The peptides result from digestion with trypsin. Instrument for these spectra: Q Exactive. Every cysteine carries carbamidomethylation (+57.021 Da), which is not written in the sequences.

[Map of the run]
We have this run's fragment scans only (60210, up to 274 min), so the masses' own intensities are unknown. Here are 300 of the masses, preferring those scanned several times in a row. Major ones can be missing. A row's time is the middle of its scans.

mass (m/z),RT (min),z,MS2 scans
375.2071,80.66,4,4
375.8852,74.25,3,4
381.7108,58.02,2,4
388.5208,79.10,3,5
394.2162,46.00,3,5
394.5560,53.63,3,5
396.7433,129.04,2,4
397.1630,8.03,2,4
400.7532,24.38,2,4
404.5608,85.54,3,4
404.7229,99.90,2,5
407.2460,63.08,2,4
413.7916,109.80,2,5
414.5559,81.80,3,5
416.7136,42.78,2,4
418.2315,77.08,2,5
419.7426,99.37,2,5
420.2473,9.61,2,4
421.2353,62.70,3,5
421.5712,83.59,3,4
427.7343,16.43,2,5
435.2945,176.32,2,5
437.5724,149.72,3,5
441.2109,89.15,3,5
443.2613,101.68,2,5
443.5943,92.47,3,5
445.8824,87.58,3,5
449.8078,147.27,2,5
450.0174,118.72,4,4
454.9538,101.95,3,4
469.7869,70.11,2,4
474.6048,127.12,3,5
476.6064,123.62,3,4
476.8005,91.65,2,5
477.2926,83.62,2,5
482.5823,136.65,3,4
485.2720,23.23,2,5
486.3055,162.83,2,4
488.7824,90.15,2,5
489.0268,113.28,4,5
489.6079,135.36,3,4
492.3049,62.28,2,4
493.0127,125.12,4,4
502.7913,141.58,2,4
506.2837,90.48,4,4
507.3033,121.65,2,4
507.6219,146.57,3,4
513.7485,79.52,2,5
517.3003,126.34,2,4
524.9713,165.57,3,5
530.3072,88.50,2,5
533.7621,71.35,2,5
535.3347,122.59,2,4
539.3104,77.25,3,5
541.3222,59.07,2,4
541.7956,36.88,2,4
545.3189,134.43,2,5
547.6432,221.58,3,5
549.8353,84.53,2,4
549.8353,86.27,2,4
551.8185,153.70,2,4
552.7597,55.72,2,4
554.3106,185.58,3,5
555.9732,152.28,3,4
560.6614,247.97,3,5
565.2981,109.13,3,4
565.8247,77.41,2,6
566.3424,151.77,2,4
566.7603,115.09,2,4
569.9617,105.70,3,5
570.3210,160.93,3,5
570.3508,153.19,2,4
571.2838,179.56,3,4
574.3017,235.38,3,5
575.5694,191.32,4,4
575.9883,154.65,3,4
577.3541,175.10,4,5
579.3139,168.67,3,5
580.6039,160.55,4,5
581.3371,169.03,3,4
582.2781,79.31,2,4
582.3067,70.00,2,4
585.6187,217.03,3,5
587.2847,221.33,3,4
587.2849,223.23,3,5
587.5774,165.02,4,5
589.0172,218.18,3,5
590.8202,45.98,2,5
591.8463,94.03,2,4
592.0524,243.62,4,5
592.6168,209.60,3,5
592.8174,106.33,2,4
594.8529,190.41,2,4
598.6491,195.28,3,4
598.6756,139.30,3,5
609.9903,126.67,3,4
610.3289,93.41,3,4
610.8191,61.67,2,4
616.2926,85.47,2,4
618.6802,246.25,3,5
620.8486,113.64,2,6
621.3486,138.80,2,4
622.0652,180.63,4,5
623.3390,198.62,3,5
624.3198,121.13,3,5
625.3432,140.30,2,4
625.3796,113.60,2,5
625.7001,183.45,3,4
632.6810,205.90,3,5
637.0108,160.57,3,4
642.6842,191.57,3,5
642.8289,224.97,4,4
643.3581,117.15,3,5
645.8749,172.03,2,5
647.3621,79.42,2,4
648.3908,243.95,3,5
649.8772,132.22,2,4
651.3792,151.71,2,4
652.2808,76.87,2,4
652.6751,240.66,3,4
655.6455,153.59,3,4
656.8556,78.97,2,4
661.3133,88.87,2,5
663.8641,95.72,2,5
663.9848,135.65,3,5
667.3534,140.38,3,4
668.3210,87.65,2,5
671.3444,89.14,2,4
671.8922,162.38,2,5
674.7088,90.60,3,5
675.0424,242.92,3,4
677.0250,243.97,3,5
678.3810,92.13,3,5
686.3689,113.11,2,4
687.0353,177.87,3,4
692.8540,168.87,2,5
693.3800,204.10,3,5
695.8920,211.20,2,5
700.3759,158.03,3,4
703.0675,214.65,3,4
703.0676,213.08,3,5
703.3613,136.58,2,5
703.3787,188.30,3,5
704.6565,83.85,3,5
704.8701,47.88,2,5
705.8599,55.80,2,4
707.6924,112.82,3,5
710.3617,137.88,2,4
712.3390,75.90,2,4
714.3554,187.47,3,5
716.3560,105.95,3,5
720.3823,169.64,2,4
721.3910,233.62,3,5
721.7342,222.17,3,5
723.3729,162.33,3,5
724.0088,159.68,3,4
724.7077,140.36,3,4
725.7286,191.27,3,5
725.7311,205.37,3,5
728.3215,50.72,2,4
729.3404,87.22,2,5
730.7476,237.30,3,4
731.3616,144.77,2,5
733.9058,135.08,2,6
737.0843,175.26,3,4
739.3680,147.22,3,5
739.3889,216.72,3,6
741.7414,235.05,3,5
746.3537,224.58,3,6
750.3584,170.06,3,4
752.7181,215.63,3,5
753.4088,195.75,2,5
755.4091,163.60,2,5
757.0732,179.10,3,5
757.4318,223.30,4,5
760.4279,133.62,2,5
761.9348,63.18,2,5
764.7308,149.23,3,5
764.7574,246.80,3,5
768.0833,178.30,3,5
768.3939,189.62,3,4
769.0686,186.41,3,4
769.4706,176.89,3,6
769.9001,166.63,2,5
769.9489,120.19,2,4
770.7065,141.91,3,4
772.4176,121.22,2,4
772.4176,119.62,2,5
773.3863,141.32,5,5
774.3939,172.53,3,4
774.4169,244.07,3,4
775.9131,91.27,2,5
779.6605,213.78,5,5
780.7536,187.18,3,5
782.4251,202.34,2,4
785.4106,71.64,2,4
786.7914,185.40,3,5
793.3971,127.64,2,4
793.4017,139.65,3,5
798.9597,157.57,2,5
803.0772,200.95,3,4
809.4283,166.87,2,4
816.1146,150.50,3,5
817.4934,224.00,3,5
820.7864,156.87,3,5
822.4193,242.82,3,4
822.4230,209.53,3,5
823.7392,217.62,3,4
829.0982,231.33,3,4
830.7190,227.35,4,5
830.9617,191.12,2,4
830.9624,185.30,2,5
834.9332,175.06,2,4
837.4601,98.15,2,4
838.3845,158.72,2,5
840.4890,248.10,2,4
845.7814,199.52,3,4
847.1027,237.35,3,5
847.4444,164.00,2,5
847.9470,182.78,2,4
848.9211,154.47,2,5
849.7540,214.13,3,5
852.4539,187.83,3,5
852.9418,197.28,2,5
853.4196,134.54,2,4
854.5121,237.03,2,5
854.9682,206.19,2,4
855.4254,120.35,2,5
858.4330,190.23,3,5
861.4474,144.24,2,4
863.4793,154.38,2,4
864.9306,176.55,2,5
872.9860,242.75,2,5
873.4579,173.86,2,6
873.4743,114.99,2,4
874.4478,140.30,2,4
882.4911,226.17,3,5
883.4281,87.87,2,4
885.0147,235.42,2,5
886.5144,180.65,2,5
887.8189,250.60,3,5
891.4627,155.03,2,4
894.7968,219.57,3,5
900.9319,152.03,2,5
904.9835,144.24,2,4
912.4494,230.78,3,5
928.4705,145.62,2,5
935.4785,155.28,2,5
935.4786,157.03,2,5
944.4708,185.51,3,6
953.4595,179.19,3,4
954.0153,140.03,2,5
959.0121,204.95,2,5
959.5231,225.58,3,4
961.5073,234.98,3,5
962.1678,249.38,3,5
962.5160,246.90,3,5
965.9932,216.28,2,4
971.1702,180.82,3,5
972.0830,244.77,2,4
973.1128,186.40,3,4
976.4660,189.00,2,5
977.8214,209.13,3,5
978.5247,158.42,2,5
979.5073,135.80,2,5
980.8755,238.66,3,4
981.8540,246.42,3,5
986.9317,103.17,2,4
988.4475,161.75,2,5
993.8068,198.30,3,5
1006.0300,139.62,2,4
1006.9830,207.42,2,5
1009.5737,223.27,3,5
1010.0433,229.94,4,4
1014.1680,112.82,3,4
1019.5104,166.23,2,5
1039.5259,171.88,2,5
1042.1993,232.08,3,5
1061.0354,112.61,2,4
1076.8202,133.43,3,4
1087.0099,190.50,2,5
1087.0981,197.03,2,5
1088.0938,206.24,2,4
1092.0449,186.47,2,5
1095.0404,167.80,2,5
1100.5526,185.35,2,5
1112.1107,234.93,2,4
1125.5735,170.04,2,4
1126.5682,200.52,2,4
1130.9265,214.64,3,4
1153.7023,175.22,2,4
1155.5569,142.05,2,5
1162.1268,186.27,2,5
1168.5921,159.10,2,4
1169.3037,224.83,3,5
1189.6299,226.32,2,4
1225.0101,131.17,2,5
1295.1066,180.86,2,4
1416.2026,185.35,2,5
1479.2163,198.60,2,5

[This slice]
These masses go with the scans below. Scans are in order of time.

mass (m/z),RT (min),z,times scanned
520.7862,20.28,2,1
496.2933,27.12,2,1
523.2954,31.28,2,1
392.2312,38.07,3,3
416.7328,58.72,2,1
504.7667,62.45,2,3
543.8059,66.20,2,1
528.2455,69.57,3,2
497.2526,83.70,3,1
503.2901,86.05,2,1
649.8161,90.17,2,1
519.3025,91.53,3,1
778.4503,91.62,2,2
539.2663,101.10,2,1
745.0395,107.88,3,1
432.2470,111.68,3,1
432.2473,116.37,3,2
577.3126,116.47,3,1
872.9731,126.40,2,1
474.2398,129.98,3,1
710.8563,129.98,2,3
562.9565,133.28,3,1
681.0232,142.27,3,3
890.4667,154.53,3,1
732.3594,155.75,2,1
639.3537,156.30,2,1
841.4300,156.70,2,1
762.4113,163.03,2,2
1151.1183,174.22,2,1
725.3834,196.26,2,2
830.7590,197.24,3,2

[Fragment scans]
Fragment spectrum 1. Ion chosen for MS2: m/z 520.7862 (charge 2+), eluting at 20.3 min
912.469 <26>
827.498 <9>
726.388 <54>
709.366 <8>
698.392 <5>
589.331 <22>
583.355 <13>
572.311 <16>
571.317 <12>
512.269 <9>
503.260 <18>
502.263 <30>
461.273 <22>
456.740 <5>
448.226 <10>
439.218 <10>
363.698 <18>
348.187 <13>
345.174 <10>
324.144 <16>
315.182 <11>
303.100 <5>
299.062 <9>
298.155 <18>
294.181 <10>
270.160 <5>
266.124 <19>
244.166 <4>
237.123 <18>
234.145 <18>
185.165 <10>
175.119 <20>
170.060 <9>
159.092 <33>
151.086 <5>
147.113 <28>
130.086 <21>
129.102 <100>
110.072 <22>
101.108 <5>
Assigned peaks:
147.113: y1 +K
234.145: y2 +S
348.187: y3 +N
461.273: y4 +L
589.331: y5 +Q
726.388: y6 +H
363.698: y6(2+)
912.469: y7 +W
456.740: y7(2+)
315.182: b2 +KW
129.102: y1-18
130.086: y1-17
571.317: y5-18
709.366: y6-17
448.226: y7-17(2+)
298.155: b2-17
439.218: b7-17(2+)
101.108: a1
512.269: precursor-17(2+)
266.124: internal HQ
324.144: internal WH
110.072: H immonium
159.092: W immonium
Call: KWHQLNSK (99%)

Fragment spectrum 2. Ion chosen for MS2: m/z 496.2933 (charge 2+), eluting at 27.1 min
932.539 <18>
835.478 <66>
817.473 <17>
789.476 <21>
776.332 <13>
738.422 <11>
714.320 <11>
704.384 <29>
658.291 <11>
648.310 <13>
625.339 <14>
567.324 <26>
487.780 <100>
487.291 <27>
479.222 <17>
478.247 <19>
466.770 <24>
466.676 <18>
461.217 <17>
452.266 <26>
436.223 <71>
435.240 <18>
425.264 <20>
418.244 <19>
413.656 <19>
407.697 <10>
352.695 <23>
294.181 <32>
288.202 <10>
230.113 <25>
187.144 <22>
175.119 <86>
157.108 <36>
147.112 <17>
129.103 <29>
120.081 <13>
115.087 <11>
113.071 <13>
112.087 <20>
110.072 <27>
Assigned peaks:
175.119: y1 +R
288.202: y2 +L
425.264: y3 +H
738.422: y6 +DVV
835.478: y7 +P
418.244: y7(2+)
567.324: b5
704.384: b6 +H
352.695: b6(2+)
817.473: b7 +L
157.108: y1-18
789.476: a7
487.291: precursor-18(2+)
487.780: precursor-17(2+)
110.072: H immonium
112.087: R-17 immonium
Call: RPDVVHLR (75%); else none of these (25%)

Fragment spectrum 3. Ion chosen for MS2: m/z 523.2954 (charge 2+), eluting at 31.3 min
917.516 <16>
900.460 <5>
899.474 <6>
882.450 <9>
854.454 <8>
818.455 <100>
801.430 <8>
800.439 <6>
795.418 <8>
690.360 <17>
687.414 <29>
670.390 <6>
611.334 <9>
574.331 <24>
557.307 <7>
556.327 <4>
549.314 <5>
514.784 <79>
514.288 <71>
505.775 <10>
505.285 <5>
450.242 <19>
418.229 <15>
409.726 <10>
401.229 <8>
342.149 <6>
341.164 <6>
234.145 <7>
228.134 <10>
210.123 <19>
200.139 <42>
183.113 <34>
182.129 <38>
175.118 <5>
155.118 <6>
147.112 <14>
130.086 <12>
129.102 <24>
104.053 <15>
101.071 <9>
Assigned peaks:
147.112: y1 +K
234.145: y2 +S
418.229: y4 +PS
574.331: y5 +R
687.414: y6 +I
818.455: y7 +M
409.726: y7(2+)
917.516: y8 +V
228.134: b2 +QV
899.474: b8
450.242: b8(2+)
129.102: y1-18
130.086: y1-17
557.307: y5-17
670.390: y6-17
800.439: y7-18
801.430: y7-17
210.123: b2-18
341.164: b3-18
342.149: b3-17
611.334: b5-17
795.418: b7-17
882.450: b8-17
101.071: a1
200.139: a2
514.288: precursor-18(2+)
514.784: precursor-17(2+)
401.229: internal MIR
104.053: M immonium
Call: QVMIRPSSK (99%)

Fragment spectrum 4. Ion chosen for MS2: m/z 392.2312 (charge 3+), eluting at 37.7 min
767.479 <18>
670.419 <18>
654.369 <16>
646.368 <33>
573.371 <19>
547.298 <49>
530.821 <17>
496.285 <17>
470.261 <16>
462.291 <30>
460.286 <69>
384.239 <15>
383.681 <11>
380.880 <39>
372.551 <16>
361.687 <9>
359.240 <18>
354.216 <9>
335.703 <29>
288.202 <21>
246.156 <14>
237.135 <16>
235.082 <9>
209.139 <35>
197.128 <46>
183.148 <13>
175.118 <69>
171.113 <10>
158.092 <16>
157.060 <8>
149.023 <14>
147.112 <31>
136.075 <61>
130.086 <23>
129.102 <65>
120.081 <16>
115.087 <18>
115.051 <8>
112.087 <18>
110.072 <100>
Assigned peaks:
175.118: y1 +R
246.156: y2 +A
359.240: y3 +L
460.286: y4 +T
573.371: y5 +L
670.419: y6 +P
767.479: y7 +P
384.239: y7(2+)
462.291: y8(2+) +R
530.821: y9(2+) +H
354.216: y9(3+)
158.092: y1-17
235.082: b2-17
110.072: H immonium
112.087: R-17 immonium
Call: NHRPPLTLAR (99%)

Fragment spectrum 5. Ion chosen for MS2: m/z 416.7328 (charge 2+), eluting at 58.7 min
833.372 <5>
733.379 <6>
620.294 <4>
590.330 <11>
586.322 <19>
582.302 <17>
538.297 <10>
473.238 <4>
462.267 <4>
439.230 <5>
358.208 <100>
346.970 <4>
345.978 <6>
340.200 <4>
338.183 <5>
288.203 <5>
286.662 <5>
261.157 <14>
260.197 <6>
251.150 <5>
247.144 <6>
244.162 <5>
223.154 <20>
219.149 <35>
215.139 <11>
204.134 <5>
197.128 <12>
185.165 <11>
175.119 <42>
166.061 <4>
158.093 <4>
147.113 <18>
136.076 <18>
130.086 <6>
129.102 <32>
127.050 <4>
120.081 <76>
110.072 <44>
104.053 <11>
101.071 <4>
Assigned peaks:
147.113: y1 +K
204.134: y2 +G
261.157: y3 +G
358.208: y4 +P
473.238: y5 +D
586.322: y6 +L
247.144: b2 +VF
129.102: y1-18
130.086: y1-17
340.200: y4-18
219.149: a2
120.081: F immonium
Call: VFLDPGGK (99%)

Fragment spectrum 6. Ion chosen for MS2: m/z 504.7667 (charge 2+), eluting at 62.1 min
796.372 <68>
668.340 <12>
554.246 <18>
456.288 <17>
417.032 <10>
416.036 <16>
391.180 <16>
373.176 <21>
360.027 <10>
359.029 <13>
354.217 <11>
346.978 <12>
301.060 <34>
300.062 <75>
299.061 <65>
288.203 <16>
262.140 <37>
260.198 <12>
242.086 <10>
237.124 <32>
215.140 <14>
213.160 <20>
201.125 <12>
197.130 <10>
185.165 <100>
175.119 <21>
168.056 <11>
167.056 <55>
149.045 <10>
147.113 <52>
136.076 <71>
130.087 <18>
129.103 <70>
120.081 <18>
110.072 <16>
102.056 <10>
Assigned peaks:
147.113: y1 +K
262.140: y2 +D
391.180: y3 +E
554.246: y4 +Y
796.372: y6 +EI
213.160: b2 +LV
129.103: y1-18
130.087: y1-17
373.176: y3-18
185.165: a2
102.056: E immonium
136.076: Y immonium
Call: LVEIYEDK (98%)

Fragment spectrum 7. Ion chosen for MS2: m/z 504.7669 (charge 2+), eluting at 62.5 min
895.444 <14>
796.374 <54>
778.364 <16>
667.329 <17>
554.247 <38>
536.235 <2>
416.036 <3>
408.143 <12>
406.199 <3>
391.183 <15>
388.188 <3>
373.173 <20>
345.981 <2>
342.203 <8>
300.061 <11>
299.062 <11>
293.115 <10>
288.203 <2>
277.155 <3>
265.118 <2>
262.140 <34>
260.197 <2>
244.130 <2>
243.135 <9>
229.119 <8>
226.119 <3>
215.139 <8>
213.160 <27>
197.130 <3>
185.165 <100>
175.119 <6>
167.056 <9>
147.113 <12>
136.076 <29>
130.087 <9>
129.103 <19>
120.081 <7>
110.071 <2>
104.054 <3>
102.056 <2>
The same precursor as scan 6 and at about the same time. Recurring here: that scan's b2, y1, y2, y3, y4 and y6.
Assigned peaks:
147.113: y1 +K
262.140: y2 +D
391.183: y3 +E
554.247: y4 +Y
667.329: y5 +I
796.374: y6 +E
895.444: y7 +V
213.160: b2 +LV
342.203: b3 +E
129.103: y1-18
130.087: y1-17
244.130: y2-18
373.173: y3-18
536.235: y4-18
778.364: y6-18
185.165: a2
215.139: internal EI-28
229.119: internal VE
243.135: internal EI
265.118: internal YE-28
277.155: internal IY
293.115: internal YE
388.188: internal EIY-18
406.199: internal EIY
408.143: internal YED
102.056: E immonium
136.076: Y immonium
Call: LVEIYEDK (99%)

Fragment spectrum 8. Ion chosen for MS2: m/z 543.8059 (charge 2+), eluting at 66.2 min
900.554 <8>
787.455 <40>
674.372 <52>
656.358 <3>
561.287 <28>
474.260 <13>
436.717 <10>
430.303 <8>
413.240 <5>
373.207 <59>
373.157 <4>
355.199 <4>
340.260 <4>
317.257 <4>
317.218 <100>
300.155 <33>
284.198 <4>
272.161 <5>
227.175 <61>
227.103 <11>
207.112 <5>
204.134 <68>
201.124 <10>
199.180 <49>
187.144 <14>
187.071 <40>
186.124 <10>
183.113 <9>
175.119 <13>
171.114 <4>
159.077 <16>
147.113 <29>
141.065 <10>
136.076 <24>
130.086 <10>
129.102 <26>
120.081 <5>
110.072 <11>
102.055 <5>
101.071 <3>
Assigned peaks:
147.113: y1 +K
373.207: y3 +PE
474.260: y4 +T
561.287: y5 +S
674.372: y6 +I
787.455: y7 +I
187.071: b2 +GE
300.155: b3 +I
413.240: b4 +I
129.102: y1-18
130.086: y1-17
355.199: y3-18
656.358: y6-18
159.077: a2
272.161: a3
183.113: internal IS-18
199.180: internal II-28
201.124: internal IS
227.103: internal PE
227.175: internal II
340.260: internal III
102.055: E immonium
Call: GEIIISTPEK (99%)

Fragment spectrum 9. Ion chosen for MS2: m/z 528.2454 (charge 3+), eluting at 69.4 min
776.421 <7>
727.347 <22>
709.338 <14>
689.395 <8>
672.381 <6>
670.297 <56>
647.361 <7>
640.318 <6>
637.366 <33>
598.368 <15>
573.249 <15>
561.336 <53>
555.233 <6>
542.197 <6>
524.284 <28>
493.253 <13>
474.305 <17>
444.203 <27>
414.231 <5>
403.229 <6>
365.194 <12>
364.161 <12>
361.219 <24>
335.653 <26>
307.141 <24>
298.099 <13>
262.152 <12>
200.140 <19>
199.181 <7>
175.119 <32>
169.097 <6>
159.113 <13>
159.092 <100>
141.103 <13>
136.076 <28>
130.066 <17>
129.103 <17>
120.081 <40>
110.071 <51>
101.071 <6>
Assigned peaks:
307.141: y2 +CK
444.203: y3 +H
573.249: y4 +E
670.297: y5 +P
335.653: y5(2+)
365.194: b3 +NIH
493.253: b4 +Q
640.318: b5 +F
727.347: b6 +S
129.103: y1-18
555.233: y4-18
709.338: b6-18
200.140: a2
298.099: internal HC
364.161: internal PEH
101.071: Q immonium
110.071: H immonium
120.081: F immonium
159.092: W immonium
Call: NIHQFSWPEHCK (99%)

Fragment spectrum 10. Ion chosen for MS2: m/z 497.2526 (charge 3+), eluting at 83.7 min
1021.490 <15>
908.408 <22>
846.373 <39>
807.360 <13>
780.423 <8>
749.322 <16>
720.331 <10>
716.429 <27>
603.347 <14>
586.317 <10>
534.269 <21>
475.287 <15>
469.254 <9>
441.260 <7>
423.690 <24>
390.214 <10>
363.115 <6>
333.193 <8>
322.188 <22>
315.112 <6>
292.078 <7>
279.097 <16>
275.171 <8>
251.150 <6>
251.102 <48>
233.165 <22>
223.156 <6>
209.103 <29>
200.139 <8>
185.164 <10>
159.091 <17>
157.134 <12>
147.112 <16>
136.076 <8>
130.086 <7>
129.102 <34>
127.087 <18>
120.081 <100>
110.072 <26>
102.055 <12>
Assigned peaks:
147.112: y1 +K
333.193: y2 +W
390.214: y3 +G
534.269: y5 +GS
720.331: y7 +GE
807.360: y8 +S
908.408: y9 +T
1021.490: y10 +I
469.254: b4
129.102: y1-18
130.086: y1-17
233.165: a2
441.260: a4
209.103: internal AH
223.156: internal HI-28
251.150: internal HI
322.188: internal LAH
102.055: E immonium
110.072: H immonium
120.081: F immonium
159.091: W immonium
Call: FLAHITSGEGSGWK (99%)

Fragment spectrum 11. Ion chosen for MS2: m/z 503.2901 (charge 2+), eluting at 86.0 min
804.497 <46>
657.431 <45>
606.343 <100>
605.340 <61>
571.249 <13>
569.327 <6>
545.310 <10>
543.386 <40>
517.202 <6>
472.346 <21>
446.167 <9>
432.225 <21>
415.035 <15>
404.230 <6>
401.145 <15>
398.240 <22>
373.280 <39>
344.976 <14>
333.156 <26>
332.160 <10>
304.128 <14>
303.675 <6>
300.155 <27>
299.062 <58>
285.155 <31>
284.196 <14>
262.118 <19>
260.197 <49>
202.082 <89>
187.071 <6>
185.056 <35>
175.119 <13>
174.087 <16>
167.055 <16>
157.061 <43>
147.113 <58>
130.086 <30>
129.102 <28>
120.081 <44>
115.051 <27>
Assigned peaks:
147.113: y1 +K
260.197: y2 +L
373.280: y3 +I
472.346: y4 +V
543.386: y5 +A
657.431: y6 +N
804.497: y7 +F
202.082: b2 +SN
129.102: y1-18
130.086: y1-17
185.056: b2-17
446.167: b4-17
517.202: b5-17
174.087: a2
262.118: internal NF
284.196: internal AVI
285.155: internal NAV
333.156: internal FNA
398.240: internal NAVI
432.225: internal FNAV
120.081: F immonium
Call: SNFNAVILK (99%)

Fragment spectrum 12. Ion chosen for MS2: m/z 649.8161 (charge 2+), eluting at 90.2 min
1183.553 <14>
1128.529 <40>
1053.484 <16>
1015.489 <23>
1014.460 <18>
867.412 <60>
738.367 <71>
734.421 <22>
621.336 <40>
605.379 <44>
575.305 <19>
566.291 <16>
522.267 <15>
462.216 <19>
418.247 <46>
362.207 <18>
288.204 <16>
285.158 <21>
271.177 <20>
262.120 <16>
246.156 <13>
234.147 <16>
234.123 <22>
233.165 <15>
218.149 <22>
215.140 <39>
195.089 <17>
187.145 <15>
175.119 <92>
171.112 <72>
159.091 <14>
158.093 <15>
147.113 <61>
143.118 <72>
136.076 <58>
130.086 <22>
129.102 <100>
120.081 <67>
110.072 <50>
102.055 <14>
Assigned peaks:
147.113: y1 +K
218.149: y2 +A
462.216: y4 +DE
575.305: y5 +I
738.367: y6 +Y
867.412: y7 +E
1014.460: y8 +F
1128.529: y9 +N
171.112: b2 +VA
285.158: b3 +N
129.102: y1-18
130.086: y1-17
143.118: a2
234.123: internal NF-28
262.120: internal NF
102.055: E immonium
120.081: F immonium
136.076: Y immonium
Call: VANFEYIDEAK (99%)

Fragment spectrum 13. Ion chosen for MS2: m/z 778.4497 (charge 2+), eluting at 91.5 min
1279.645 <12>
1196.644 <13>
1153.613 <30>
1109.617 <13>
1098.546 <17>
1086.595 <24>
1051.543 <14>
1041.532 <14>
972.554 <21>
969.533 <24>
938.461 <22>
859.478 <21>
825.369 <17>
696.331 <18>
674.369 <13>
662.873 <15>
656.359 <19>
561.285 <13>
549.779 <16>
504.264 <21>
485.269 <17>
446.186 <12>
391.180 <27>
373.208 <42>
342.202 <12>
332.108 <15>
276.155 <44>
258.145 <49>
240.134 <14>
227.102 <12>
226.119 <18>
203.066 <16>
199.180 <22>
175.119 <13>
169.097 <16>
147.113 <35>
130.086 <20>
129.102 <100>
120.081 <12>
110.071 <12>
Compared with scan 8, this peptide measures about 469.29 Da heavier. Recurring here: that scan's y1, y3, y5 and y6. Shifted by that mass: that scan's b2 to 656.359 (b6 here).
Assigned peaks:
147.113: y1 +K
276.155: y2 +E
373.208: y3 +P
561.285: y5 +ST
674.369: y6 +I
1086.595: y10
342.202: b3 +LLD
656.359: b6 +KGE
129.102: y1-18
130.086: y1-17
258.145: y2-18
199.180: a2
Call: LLDKGEIIISTPEK (99%)

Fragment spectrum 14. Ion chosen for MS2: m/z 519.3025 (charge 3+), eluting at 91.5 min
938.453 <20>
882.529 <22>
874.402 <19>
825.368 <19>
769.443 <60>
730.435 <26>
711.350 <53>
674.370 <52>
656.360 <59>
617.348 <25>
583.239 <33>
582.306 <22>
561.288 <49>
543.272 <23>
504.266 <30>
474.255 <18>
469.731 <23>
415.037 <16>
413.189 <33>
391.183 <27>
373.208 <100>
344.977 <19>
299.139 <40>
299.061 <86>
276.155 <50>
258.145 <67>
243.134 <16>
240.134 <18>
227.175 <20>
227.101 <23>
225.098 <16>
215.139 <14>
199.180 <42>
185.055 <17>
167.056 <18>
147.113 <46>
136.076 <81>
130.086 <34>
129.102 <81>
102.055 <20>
Same neutral mass as scan 13, at another charge and at about the same time. Recurring here: that scan's b6, y1, y2, y3, y5 and y6.
Assigned peaks:
147.113: y1 +K
276.155: y2 +E
373.208: y3 +P
474.255: y4 +T
561.288: y5 +S
674.370: y6 +I
227.175: b2 +LL
656.360: b6
769.443: b7 +I
882.529: b8 +I
129.102: y1-18
130.086: y1-17
258.145: y2-18
543.272: y5-18
199.180: a2
215.139: internal EI-28
227.101: internal PE
243.134: internal EI
102.055: E immonium
Call: LLDKGEIIISTPEK (99%)

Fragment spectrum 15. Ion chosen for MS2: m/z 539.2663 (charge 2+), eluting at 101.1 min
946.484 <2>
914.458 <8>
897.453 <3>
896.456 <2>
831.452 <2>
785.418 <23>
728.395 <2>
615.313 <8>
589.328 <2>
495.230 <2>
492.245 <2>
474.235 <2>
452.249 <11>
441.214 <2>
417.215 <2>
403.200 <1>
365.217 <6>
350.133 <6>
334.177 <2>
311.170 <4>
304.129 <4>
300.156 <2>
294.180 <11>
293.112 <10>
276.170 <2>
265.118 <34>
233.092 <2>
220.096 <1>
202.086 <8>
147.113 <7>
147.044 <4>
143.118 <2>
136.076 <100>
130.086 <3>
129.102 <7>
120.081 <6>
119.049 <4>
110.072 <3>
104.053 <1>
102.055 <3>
Assigned peaks:
147.113: y1 +K
294.180: y2 +F
365.217: y3 +A
452.249: y4 +S
615.313: y5 +Y
728.395: y6 +L
785.418: y7 +G
914.458: y8 +E
293.112: b2 +YE
350.133: b3 +G
129.102: y1-18
130.086: y1-17
276.170: y2-18
896.456: y8-18
265.118: a2
300.156: internal EGL
334.177: internal GLY
102.055: E immonium
120.081: F immonium
136.076: Y immonium
Call: YEGLYSAFK (99%)

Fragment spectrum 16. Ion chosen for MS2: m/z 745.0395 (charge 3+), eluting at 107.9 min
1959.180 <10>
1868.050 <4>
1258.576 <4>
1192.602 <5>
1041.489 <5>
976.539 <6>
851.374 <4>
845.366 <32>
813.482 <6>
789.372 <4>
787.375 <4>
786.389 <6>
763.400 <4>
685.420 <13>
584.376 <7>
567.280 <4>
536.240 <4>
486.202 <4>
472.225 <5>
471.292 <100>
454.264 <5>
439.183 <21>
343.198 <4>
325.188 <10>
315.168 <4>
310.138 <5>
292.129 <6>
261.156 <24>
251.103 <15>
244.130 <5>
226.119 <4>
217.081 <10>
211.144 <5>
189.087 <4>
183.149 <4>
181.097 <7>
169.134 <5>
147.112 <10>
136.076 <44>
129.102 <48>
Assigned peaks:
147.112: y1 +K
261.156: y2 +N
471.292: y4 +PL
584.376: y5 +I
685.420: y6 +T
813.482: y7 +Q
976.539: y8 +Y
845.366: b7
1041.489: b9 +PV
129.102: y1-18
244.130: y2-17
454.264: y4-17
251.103: a2
183.149: internal IP-28
189.087: internal SE-28
211.144: internal IP
217.081: internal SE
292.129: internal YQ
310.138: internal PPD
325.188: internal PLN
343.198: internal QTI
439.183: internal PPDE
136.076: Y immonium
Call: DYKPPDEPVSEYQTIPLNK (99%)

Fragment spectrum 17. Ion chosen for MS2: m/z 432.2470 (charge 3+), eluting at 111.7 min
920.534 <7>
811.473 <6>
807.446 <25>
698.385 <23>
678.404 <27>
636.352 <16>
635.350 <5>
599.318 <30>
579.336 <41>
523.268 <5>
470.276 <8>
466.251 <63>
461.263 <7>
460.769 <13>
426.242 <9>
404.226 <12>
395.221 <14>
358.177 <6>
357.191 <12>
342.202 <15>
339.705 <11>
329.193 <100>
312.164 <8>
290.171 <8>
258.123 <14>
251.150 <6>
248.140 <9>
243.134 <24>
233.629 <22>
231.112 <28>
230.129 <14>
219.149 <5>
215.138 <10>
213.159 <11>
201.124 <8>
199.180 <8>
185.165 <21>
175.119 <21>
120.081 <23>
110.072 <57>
Assigned peaks:
175.119: y1 +R
329.193: y3 +PG
466.251: y4 +H
233.629: y4(2+)
579.336: y5 +L
290.171: y5(2+)
678.404: y6 +V
339.705: y6(2+)
807.446: y7 +E
404.226: y7(2+)
920.534: y8 +L
460.769: y8(2+)
312.164: y3-17
395.221: y7-18(2+)
258.123: b2-18
357.191: b3-18
358.177: b3-17
470.276: b4-18
599.318: b5-18
698.385: b6-18
811.473: b7-18
248.140: a2
426.242: precursor-18(3+)
185.165: internal VL-28
213.159: internal VL
215.138: internal LE-28
243.134: internal LE
251.150: internal LH
342.202: internal VLE
110.072: H immonium
120.081: F immonium
Call: QFVLEVLHPGR (75%); else QFVLEVIHPGR (20%)
The I/L forms fit the peaks equally well.

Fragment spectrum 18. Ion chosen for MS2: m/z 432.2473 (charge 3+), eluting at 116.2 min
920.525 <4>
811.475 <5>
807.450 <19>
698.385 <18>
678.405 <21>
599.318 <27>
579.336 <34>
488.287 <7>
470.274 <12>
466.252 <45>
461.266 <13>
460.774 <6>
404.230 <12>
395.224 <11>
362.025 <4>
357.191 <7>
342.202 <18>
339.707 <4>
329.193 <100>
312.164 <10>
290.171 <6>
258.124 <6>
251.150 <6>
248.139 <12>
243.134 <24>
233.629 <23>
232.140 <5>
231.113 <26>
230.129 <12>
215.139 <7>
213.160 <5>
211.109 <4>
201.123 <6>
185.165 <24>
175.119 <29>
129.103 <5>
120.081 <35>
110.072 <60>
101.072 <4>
Assigned peaks:
175.119: y1 +R
232.140: y2 +G
329.193: y3 +P
466.252: y4 +H
233.629: y4(2+)
579.336: y5 +L
290.171: y5(2+)
678.405: y6 +V
339.707: y6(2+)
807.450: y7 +E
404.230: y7(2+)
920.525: y8 +L
460.774: y8(2+)
488.287: b4
312.164: y3-17
395.224: y7-18(2+)
258.124: b2-18
357.191: b3-18
470.274: b4-18
599.318: b5-18
698.385: b6-18
811.475: b7-18
101.072: a1
248.139: a2
185.165: internal VL-28
213.160: internal VL
215.139: internal LE-28
243.134: internal LE
251.150: internal LH
342.202: internal VLE
110.072: H immonium
120.081: F immonium
Call: QFVLEVLHPGR (75%); else QFVLEVIHPGR (20%)
The I/L forms fit the peaks equally well.

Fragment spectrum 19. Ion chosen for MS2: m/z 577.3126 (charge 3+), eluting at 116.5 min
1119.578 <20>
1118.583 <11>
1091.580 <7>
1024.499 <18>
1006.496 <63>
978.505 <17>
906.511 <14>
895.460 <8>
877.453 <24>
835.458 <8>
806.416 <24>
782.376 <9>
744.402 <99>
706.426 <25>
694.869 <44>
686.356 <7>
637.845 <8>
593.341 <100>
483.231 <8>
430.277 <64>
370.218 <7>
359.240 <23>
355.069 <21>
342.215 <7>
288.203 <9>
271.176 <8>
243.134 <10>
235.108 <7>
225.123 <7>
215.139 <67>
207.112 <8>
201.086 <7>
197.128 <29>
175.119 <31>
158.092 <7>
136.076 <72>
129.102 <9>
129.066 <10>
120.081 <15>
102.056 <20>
Assigned peaks:
175.119: y1 +R
288.203: y2 +L
359.240: y3 +A
430.277: y4 +A
593.341: y5 +Y
706.426: y6 +I
906.511: y8 +AE
1118.583: y10 +PD
637.845: y11(2+) +R
694.869: y12(2+) +N
744.402: y13(2+) +V
243.134: b2 +EI
895.460: b8
1024.499: b9 +E
158.092: y1-17
271.176: y2-17
342.215: y3-17
225.123: b2-18
806.416: b7-18
877.453: b8-18
1006.496: b9-18
1119.578: b10-18
102.056: a1
215.139: a2
201.086: internal AE
207.112: internal YA-28
235.108: internal YA
370.218: internal VNR
483.231: internal NRPD
136.076: Y immonium
Call: EIVNRPDAEIYAALR (99%)

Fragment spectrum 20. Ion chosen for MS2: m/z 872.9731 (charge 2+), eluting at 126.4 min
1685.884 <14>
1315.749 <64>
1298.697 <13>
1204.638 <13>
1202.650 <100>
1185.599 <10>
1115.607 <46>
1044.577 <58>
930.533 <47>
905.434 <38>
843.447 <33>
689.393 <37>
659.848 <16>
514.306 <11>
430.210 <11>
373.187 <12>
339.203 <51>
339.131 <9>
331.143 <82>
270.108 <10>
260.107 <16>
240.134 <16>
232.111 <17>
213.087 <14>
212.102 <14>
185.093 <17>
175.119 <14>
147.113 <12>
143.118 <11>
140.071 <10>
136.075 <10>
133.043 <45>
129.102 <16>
Assigned peaks:
175.119: y1 +R
689.393: y6
930.533: y9 +GAI
1044.577: y10 +N
1115.607: y11 +A
1202.650: y12 +S
1315.749: y13 +L
331.143: b3 +AVC
430.210: b4 +V
1298.697: y13-17
143.118: a2
232.111: internal VC-28
260.107: internal VC
373.187: internal CVL
133.043: C(cam) immonium
Call: AVCVLSANGAISNVTLR (99%)

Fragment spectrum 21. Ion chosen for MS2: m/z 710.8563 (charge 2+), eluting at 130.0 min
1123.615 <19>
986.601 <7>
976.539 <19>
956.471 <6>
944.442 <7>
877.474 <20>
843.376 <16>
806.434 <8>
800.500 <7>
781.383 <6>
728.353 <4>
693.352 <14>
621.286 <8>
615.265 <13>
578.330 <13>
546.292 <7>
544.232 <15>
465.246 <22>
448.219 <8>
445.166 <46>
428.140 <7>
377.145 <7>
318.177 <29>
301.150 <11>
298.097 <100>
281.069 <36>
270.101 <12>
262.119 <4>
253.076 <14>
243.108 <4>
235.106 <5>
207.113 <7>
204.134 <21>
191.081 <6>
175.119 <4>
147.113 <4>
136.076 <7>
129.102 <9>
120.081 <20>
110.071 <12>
Assigned peaks:
147.113: y1 +K
204.134: y2 +G
318.177: y3 +N
465.246: y4 +F
578.330: y5 +I
693.352: y6 +D
806.434: y7 +I
877.474: y8 +A
976.539: y9 +V
1123.615: y10 +F
298.097: b2 +CH
445.166: b3 +F
544.232: b4 +V
615.265: b5 +A
728.353: b6 +I
843.376: b7 +D
956.471: b8 +I
129.102: y1-18
301.150: y3-17
448.219: y4-17
270.101: a2
262.119: internal FN
110.071: H immonium
120.081: F immonium
Call: CHFVAIDIFNGK (99%)

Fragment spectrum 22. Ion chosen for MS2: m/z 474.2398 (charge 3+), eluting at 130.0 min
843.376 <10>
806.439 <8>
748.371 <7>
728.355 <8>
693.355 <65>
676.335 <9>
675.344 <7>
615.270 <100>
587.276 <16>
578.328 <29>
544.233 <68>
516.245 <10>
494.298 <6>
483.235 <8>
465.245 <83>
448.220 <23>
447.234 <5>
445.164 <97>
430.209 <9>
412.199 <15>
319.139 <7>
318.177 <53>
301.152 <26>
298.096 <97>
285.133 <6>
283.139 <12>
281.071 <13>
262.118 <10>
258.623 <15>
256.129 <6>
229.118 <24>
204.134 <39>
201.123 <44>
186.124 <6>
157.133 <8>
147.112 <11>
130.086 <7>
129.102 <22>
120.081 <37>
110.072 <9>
Same neutral mass as scan 21, at another charge and at about the same time. Shared peaks include scan 21's b7, y1, y2, y3, y4, y5, y6 and y7.
Assigned peaks:
147.112: y1 +K
204.134: y2 +G
318.177: y3 +N
465.245: y4 +F
578.328: y5 +I
693.355: y6 +D
806.439: y7 +I
298.096: b2 +CH
445.164: b3 +F
544.233: b4 +V
615.270: b5 +A
728.355: b6 +I
843.376: b7 +D
129.102: y1-18
130.086: y1-17
186.124: y2-18
301.152: y3-17
447.234: y4-18
448.220: y4-17
675.344: y6-18
676.335: y6-17
587.276: a5
201.123: internal ID-28
229.118: internal ID
262.118: internal FN
285.133: internal HF
319.139: internal FNG
110.072: H immonium
120.081: F immonium
Call: CHFVAIDIFNGK (99%)

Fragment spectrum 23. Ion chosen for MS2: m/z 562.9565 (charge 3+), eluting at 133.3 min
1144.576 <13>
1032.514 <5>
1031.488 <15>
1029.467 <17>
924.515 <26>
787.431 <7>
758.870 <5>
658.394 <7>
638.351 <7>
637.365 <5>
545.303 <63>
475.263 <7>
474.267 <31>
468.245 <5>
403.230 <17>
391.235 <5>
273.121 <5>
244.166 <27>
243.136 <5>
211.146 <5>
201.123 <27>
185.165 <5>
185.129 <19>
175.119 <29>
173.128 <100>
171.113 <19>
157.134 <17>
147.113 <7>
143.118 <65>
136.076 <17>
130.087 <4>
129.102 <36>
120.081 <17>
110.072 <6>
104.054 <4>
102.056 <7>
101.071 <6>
Assigned peaks:
175.119: y1 +R
403.230: y3 +LD
474.267: y4 +A
545.303: y5 +A
658.394: y6 +I
787.431: y7 +Q(deam)
1031.488: y9 +DE
1144.576: y10 +L
758.870: y13(2+) +EDK
171.113: b2 +AV
1029.467: b9
273.121: y2-17
638.351: b6-18
143.118: a2
157.134: internal IA-28
185.129: internal IA
243.136: internal Q(deam)I
102.056: E immonium
Call: AVEDKLDEQ(deam)IAALDR (99%)

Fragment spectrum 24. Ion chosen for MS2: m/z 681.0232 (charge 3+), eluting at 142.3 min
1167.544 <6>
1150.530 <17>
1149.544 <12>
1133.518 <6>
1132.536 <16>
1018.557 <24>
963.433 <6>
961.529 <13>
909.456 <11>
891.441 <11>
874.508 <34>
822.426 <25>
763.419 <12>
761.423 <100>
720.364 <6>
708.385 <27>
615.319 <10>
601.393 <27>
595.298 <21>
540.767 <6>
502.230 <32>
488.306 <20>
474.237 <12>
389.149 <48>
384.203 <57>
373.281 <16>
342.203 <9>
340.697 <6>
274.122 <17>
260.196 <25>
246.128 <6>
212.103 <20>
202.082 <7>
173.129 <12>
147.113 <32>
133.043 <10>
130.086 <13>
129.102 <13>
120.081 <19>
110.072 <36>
Assigned peaks:
147.113: y1 +K
260.196: y2 +L
373.281: y3 +I
488.306: y4 +D
601.393: y5 +L
761.423: y6 +C
874.508: y7 +I
961.529: y8 +S
1018.557: y9 +G
384.203: b3 +VFH
595.298: b5 +PN
708.385: b6 +I
822.426: b7 +N
909.456: b8 +S
540.767: b10(2+) +NG
1167.544: b11 +S
891.441: b16(2+)
129.102: y1-18
130.086: y1-17
1149.544: b11-18
1150.530: b11-17
202.082: internal NS
212.103: internal PN
246.128: internal IC-28
274.122: internal IC
342.203: internal LDI
389.149: internal CLD
474.237: internal SICL
502.230: internal ICLD
110.072: H immonium
120.081: F immonium
133.043: C(cam) immonium
Call: VFHPNINSNGSICLDILK (99%)

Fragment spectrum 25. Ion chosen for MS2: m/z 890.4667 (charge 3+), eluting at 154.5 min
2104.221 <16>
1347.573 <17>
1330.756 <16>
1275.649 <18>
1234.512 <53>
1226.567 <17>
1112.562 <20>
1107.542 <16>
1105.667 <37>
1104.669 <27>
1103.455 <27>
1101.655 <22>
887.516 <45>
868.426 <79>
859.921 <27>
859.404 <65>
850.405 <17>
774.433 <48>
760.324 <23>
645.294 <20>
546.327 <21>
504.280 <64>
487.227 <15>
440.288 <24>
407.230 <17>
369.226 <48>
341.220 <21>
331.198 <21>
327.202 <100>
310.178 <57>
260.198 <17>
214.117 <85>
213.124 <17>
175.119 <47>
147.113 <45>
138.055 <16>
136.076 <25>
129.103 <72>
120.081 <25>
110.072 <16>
Assigned peaks: none
Call: no confident match

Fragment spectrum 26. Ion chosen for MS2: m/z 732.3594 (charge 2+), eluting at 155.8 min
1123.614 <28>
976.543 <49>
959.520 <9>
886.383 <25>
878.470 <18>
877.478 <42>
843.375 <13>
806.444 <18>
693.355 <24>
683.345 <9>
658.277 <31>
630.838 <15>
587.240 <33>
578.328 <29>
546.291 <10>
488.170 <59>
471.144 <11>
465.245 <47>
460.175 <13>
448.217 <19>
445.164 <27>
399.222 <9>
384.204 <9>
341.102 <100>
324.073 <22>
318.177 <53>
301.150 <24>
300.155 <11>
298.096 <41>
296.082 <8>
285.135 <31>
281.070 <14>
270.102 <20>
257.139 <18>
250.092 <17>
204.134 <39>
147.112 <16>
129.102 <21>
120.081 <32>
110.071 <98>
Relative to scan 21, the neutral mass is about 43.01 Da heavier. Shared peaks include that scan's y3, y4, y5, y6, y7, y8, y9 and y10. Moved by the same mass: that scan's b2 to 341.102, b3 to 488.170, b4 to 587.240, b5 to 658.277, b7 to 886.383.
Assigned peaks:
147.112: y1 +K
204.134: y2 +G
318.177: y3 +N
465.245: y4 +F
578.328: y5 +I
693.355: y6 +D
806.444: y7 +I
877.478: y8 +A
976.543: y9 +V
1123.614: y10 +F
630.838: y11(2+) +H
341.102: b2 +(carb)-CH
488.170: b3 +F
587.240: b4 +V
658.277: b5 +A
886.383: b7 +ID
129.102: y1-18
301.150: y3-17
448.217: y4-17
959.520: y9-17
460.175: a3
257.139: internal HF-28
285.135: internal HF
300.155: internal AID
384.204: internal HFV
399.222: internal VAID
110.071: H immonium
120.081: F immonium
Call: (carb)-CHFVAIDIFNGK (90%)

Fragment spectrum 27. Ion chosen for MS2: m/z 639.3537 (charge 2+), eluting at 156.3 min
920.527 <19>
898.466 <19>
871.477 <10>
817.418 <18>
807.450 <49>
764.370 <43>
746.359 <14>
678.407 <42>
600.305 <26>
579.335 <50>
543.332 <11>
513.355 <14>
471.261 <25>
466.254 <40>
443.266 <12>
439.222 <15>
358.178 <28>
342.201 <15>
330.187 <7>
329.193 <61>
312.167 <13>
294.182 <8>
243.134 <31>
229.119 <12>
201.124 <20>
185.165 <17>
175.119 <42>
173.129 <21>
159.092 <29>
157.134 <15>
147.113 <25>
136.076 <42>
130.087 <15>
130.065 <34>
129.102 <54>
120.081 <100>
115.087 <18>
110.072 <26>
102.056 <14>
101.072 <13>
Assigned peaks:
175.119: y1 +R
329.193: y3 +PG
466.254: y4 +H
579.335: y5 +L
678.407: y6 +V
807.450: y7 +E
920.527: y8 +L
358.178: b3 +(pyro)-QFV
471.261: b4 +L
600.305: b5 +E
312.167: y3-17
443.266: a4
201.124: internal EV-28
229.119: internal EV
243.134: internal LE
342.201: internal VLE
101.072: Q immonium
102.056: E immonium
110.072: H immonium
120.081: F immonium
Call: (pyro)-QFVLEVLHPGR (75%); else (pyro)-QFVLEVIHPGR (20%)
The I/L forms fit the peaks equally well.

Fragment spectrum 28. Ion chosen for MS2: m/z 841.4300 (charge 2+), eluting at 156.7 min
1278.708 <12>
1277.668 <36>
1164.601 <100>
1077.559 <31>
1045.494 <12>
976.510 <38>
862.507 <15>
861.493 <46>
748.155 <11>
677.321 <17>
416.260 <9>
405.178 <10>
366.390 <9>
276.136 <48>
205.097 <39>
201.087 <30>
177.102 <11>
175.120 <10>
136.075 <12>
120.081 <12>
Assigned peaks:
175.120: y1 +R
416.260: y3 +QL
861.493: y7
976.510: y8 +D
1077.559: y9 +T
1164.601: y10 +S
1277.668: y11 +L
205.097: b2 +GF
276.136: b3 +A
405.178: b4 +E
177.102: a2
201.087: internal AE
120.081: F immonium
Call: GFAELSTDGQFLQLR (99%)

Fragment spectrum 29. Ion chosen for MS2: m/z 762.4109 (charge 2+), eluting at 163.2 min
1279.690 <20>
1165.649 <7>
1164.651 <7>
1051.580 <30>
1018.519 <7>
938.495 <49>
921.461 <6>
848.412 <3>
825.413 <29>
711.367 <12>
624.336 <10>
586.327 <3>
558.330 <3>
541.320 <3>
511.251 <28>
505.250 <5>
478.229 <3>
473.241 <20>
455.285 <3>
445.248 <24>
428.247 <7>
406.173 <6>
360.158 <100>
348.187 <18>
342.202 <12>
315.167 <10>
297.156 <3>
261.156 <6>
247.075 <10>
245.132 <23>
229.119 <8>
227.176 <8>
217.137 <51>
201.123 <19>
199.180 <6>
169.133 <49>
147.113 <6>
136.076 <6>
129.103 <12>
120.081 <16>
Assigned peaks:
147.113: y1 +K
261.156: y2 +N
348.187: y3 +S
511.251: y4 +Y
624.336: y5 +L
711.367: y6 +S
825.413: y7 +N
938.495: y8 +I
1051.580: y9 +I
1279.690: y11 +DI
245.132: b2 +LM
360.158: b3 +D
473.241: b4 +I
586.327: b5 +I
129.103: y1-18
921.461: y8-17
217.137: a2
445.248: a4
558.330: a5
199.180: internal II-28
201.123: internal SL
227.176: internal II
229.119: internal DI
247.075: internal MD
297.156: internal INS-18
315.167: internal INS
342.202: internal DII
428.247: internal IINS
455.285: internal DIII
478.229: internal NSLY
136.076: Y immonium
Call: LMDIIINSLYSNK (99%)

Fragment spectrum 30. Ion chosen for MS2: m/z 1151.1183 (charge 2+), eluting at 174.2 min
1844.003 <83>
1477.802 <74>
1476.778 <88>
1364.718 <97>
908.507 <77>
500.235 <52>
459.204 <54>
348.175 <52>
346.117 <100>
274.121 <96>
Assigned peaks:
908.507: y8
1476.778: y14
274.121: b2 +IC
459.204: b4 +GQ
346.117: internal CGQ
Call: ICGQPVGIIGNNGILFTESALK (60%); else none of these (40%)

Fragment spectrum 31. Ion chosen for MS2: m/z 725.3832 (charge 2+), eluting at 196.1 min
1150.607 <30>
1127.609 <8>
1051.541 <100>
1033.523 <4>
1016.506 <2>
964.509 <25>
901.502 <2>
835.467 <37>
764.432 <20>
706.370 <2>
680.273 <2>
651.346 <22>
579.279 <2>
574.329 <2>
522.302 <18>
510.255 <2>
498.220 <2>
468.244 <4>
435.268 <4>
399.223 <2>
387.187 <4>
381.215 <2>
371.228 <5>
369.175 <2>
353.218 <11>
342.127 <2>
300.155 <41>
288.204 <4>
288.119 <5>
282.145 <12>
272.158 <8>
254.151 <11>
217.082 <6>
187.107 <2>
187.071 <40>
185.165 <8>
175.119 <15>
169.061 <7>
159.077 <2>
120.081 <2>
Assigned peaks:
175.119: y1 +R
288.204: y2 +I
435.268: y3 +F
522.302: y4 +S
651.346: y5 +E
764.432: y6 +I
835.467: y7 +A
964.509: y8 +E
1051.541: y9 +S
1150.607: y10 +V
187.071: b2 +EG
300.155: b3 +L
399.223: b4 +V
1033.523: y9-18
169.061: b2-18
282.145: b3-18
381.215: b4-18
468.244: b5-18
159.077: a2
272.158: a3
371.228: a4
187.107: internal VS
217.082: internal SE
288.119: internal SEA
387.187: internal VSEA
120.081: F immonium
Call: EGLVSEAIESFIR (99%)

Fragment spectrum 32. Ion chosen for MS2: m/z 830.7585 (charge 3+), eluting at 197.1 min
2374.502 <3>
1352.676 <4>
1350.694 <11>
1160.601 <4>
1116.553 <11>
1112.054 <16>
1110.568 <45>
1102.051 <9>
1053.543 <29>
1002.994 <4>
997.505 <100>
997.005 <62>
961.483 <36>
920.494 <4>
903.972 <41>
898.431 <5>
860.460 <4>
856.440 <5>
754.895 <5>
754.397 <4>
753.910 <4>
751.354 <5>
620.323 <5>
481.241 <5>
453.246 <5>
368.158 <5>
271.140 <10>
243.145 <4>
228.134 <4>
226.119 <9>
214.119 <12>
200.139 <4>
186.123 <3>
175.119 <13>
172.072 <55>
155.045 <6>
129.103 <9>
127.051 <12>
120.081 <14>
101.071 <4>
Assigned peaks:
175.119: y1 +R
620.323: y5
751.354: y6 +M
898.431: y7 +F
753.910: y12(2+)
860.460: y14(2+) +NV
903.972: y15(2+) +S
961.483: y16(2+) +D
997.005: y17(2+) +A
1053.543: y18(2+) +L
1110.568: y19(2+) +N
172.072: b2 +GN
271.140: b3 +V
1350.694: b13
1102.051: y19-17(2+)
155.045: b2-17
368.158: b4-17
481.241: b5-17
243.145: a3
186.123: internal NV-28
200.139: internal NL-28
214.119: internal NV
228.134: internal NL
120.081: F immonium
997.505: y17(2+) isotope
Call: GNVNLADSNVRPLEIFMCSVVR (99%)

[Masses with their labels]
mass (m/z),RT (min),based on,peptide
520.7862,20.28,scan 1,KWHQLNSK
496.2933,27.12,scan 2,RPDVVHLR (uncertain)
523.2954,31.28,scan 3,QVMIRPSSK
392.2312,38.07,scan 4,NHRPPLTLAR
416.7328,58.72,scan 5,VFLDPGGK
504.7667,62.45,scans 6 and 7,LVEIYEDK
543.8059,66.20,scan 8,GEIIISTPEK
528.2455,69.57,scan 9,NIHQFSWPEHCK
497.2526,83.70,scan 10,FLAHITSGEGSGWK
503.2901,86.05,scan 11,SNFNAVILK
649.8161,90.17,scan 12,VANFEYIDEAK
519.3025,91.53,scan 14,LLDKGEIIISTPEK
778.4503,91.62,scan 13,LLDKGEIIISTPEK
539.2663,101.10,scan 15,YEGLYSAFK
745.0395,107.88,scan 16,DYKPPDEPVSEYQTIPLNK
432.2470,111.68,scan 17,QFVLEVLHPGR (I or L uncertain)
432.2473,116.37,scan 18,QFVLEVLHPGR (I or L uncertain)
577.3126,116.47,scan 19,EIVNRPDAEIYAALR
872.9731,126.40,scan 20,AVCVLSANGAISNVTLR
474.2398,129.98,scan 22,CHFVAIDIFNGK
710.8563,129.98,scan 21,CHFVAIDIFNGK
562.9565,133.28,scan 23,AVEDKLDEQ(deam)IAALDR
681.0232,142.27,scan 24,VFHPNINSNGSICLDILK
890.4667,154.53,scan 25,unassigned
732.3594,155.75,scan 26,(carb)-CHFVAIDIFNGK
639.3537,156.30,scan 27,(pyro)-QFVLEVLHPGR (I or L uncertain)
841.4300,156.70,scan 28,GFAELSTDGQFLQLR
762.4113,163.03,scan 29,LMDIIINSLYSNK
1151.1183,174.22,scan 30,ICGQPVGIIGNNGILFTESALK (uncertain)
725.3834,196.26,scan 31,EGLVSEAIESFIR
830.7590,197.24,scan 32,GNVNLADSNVRPLEIFMCSVVR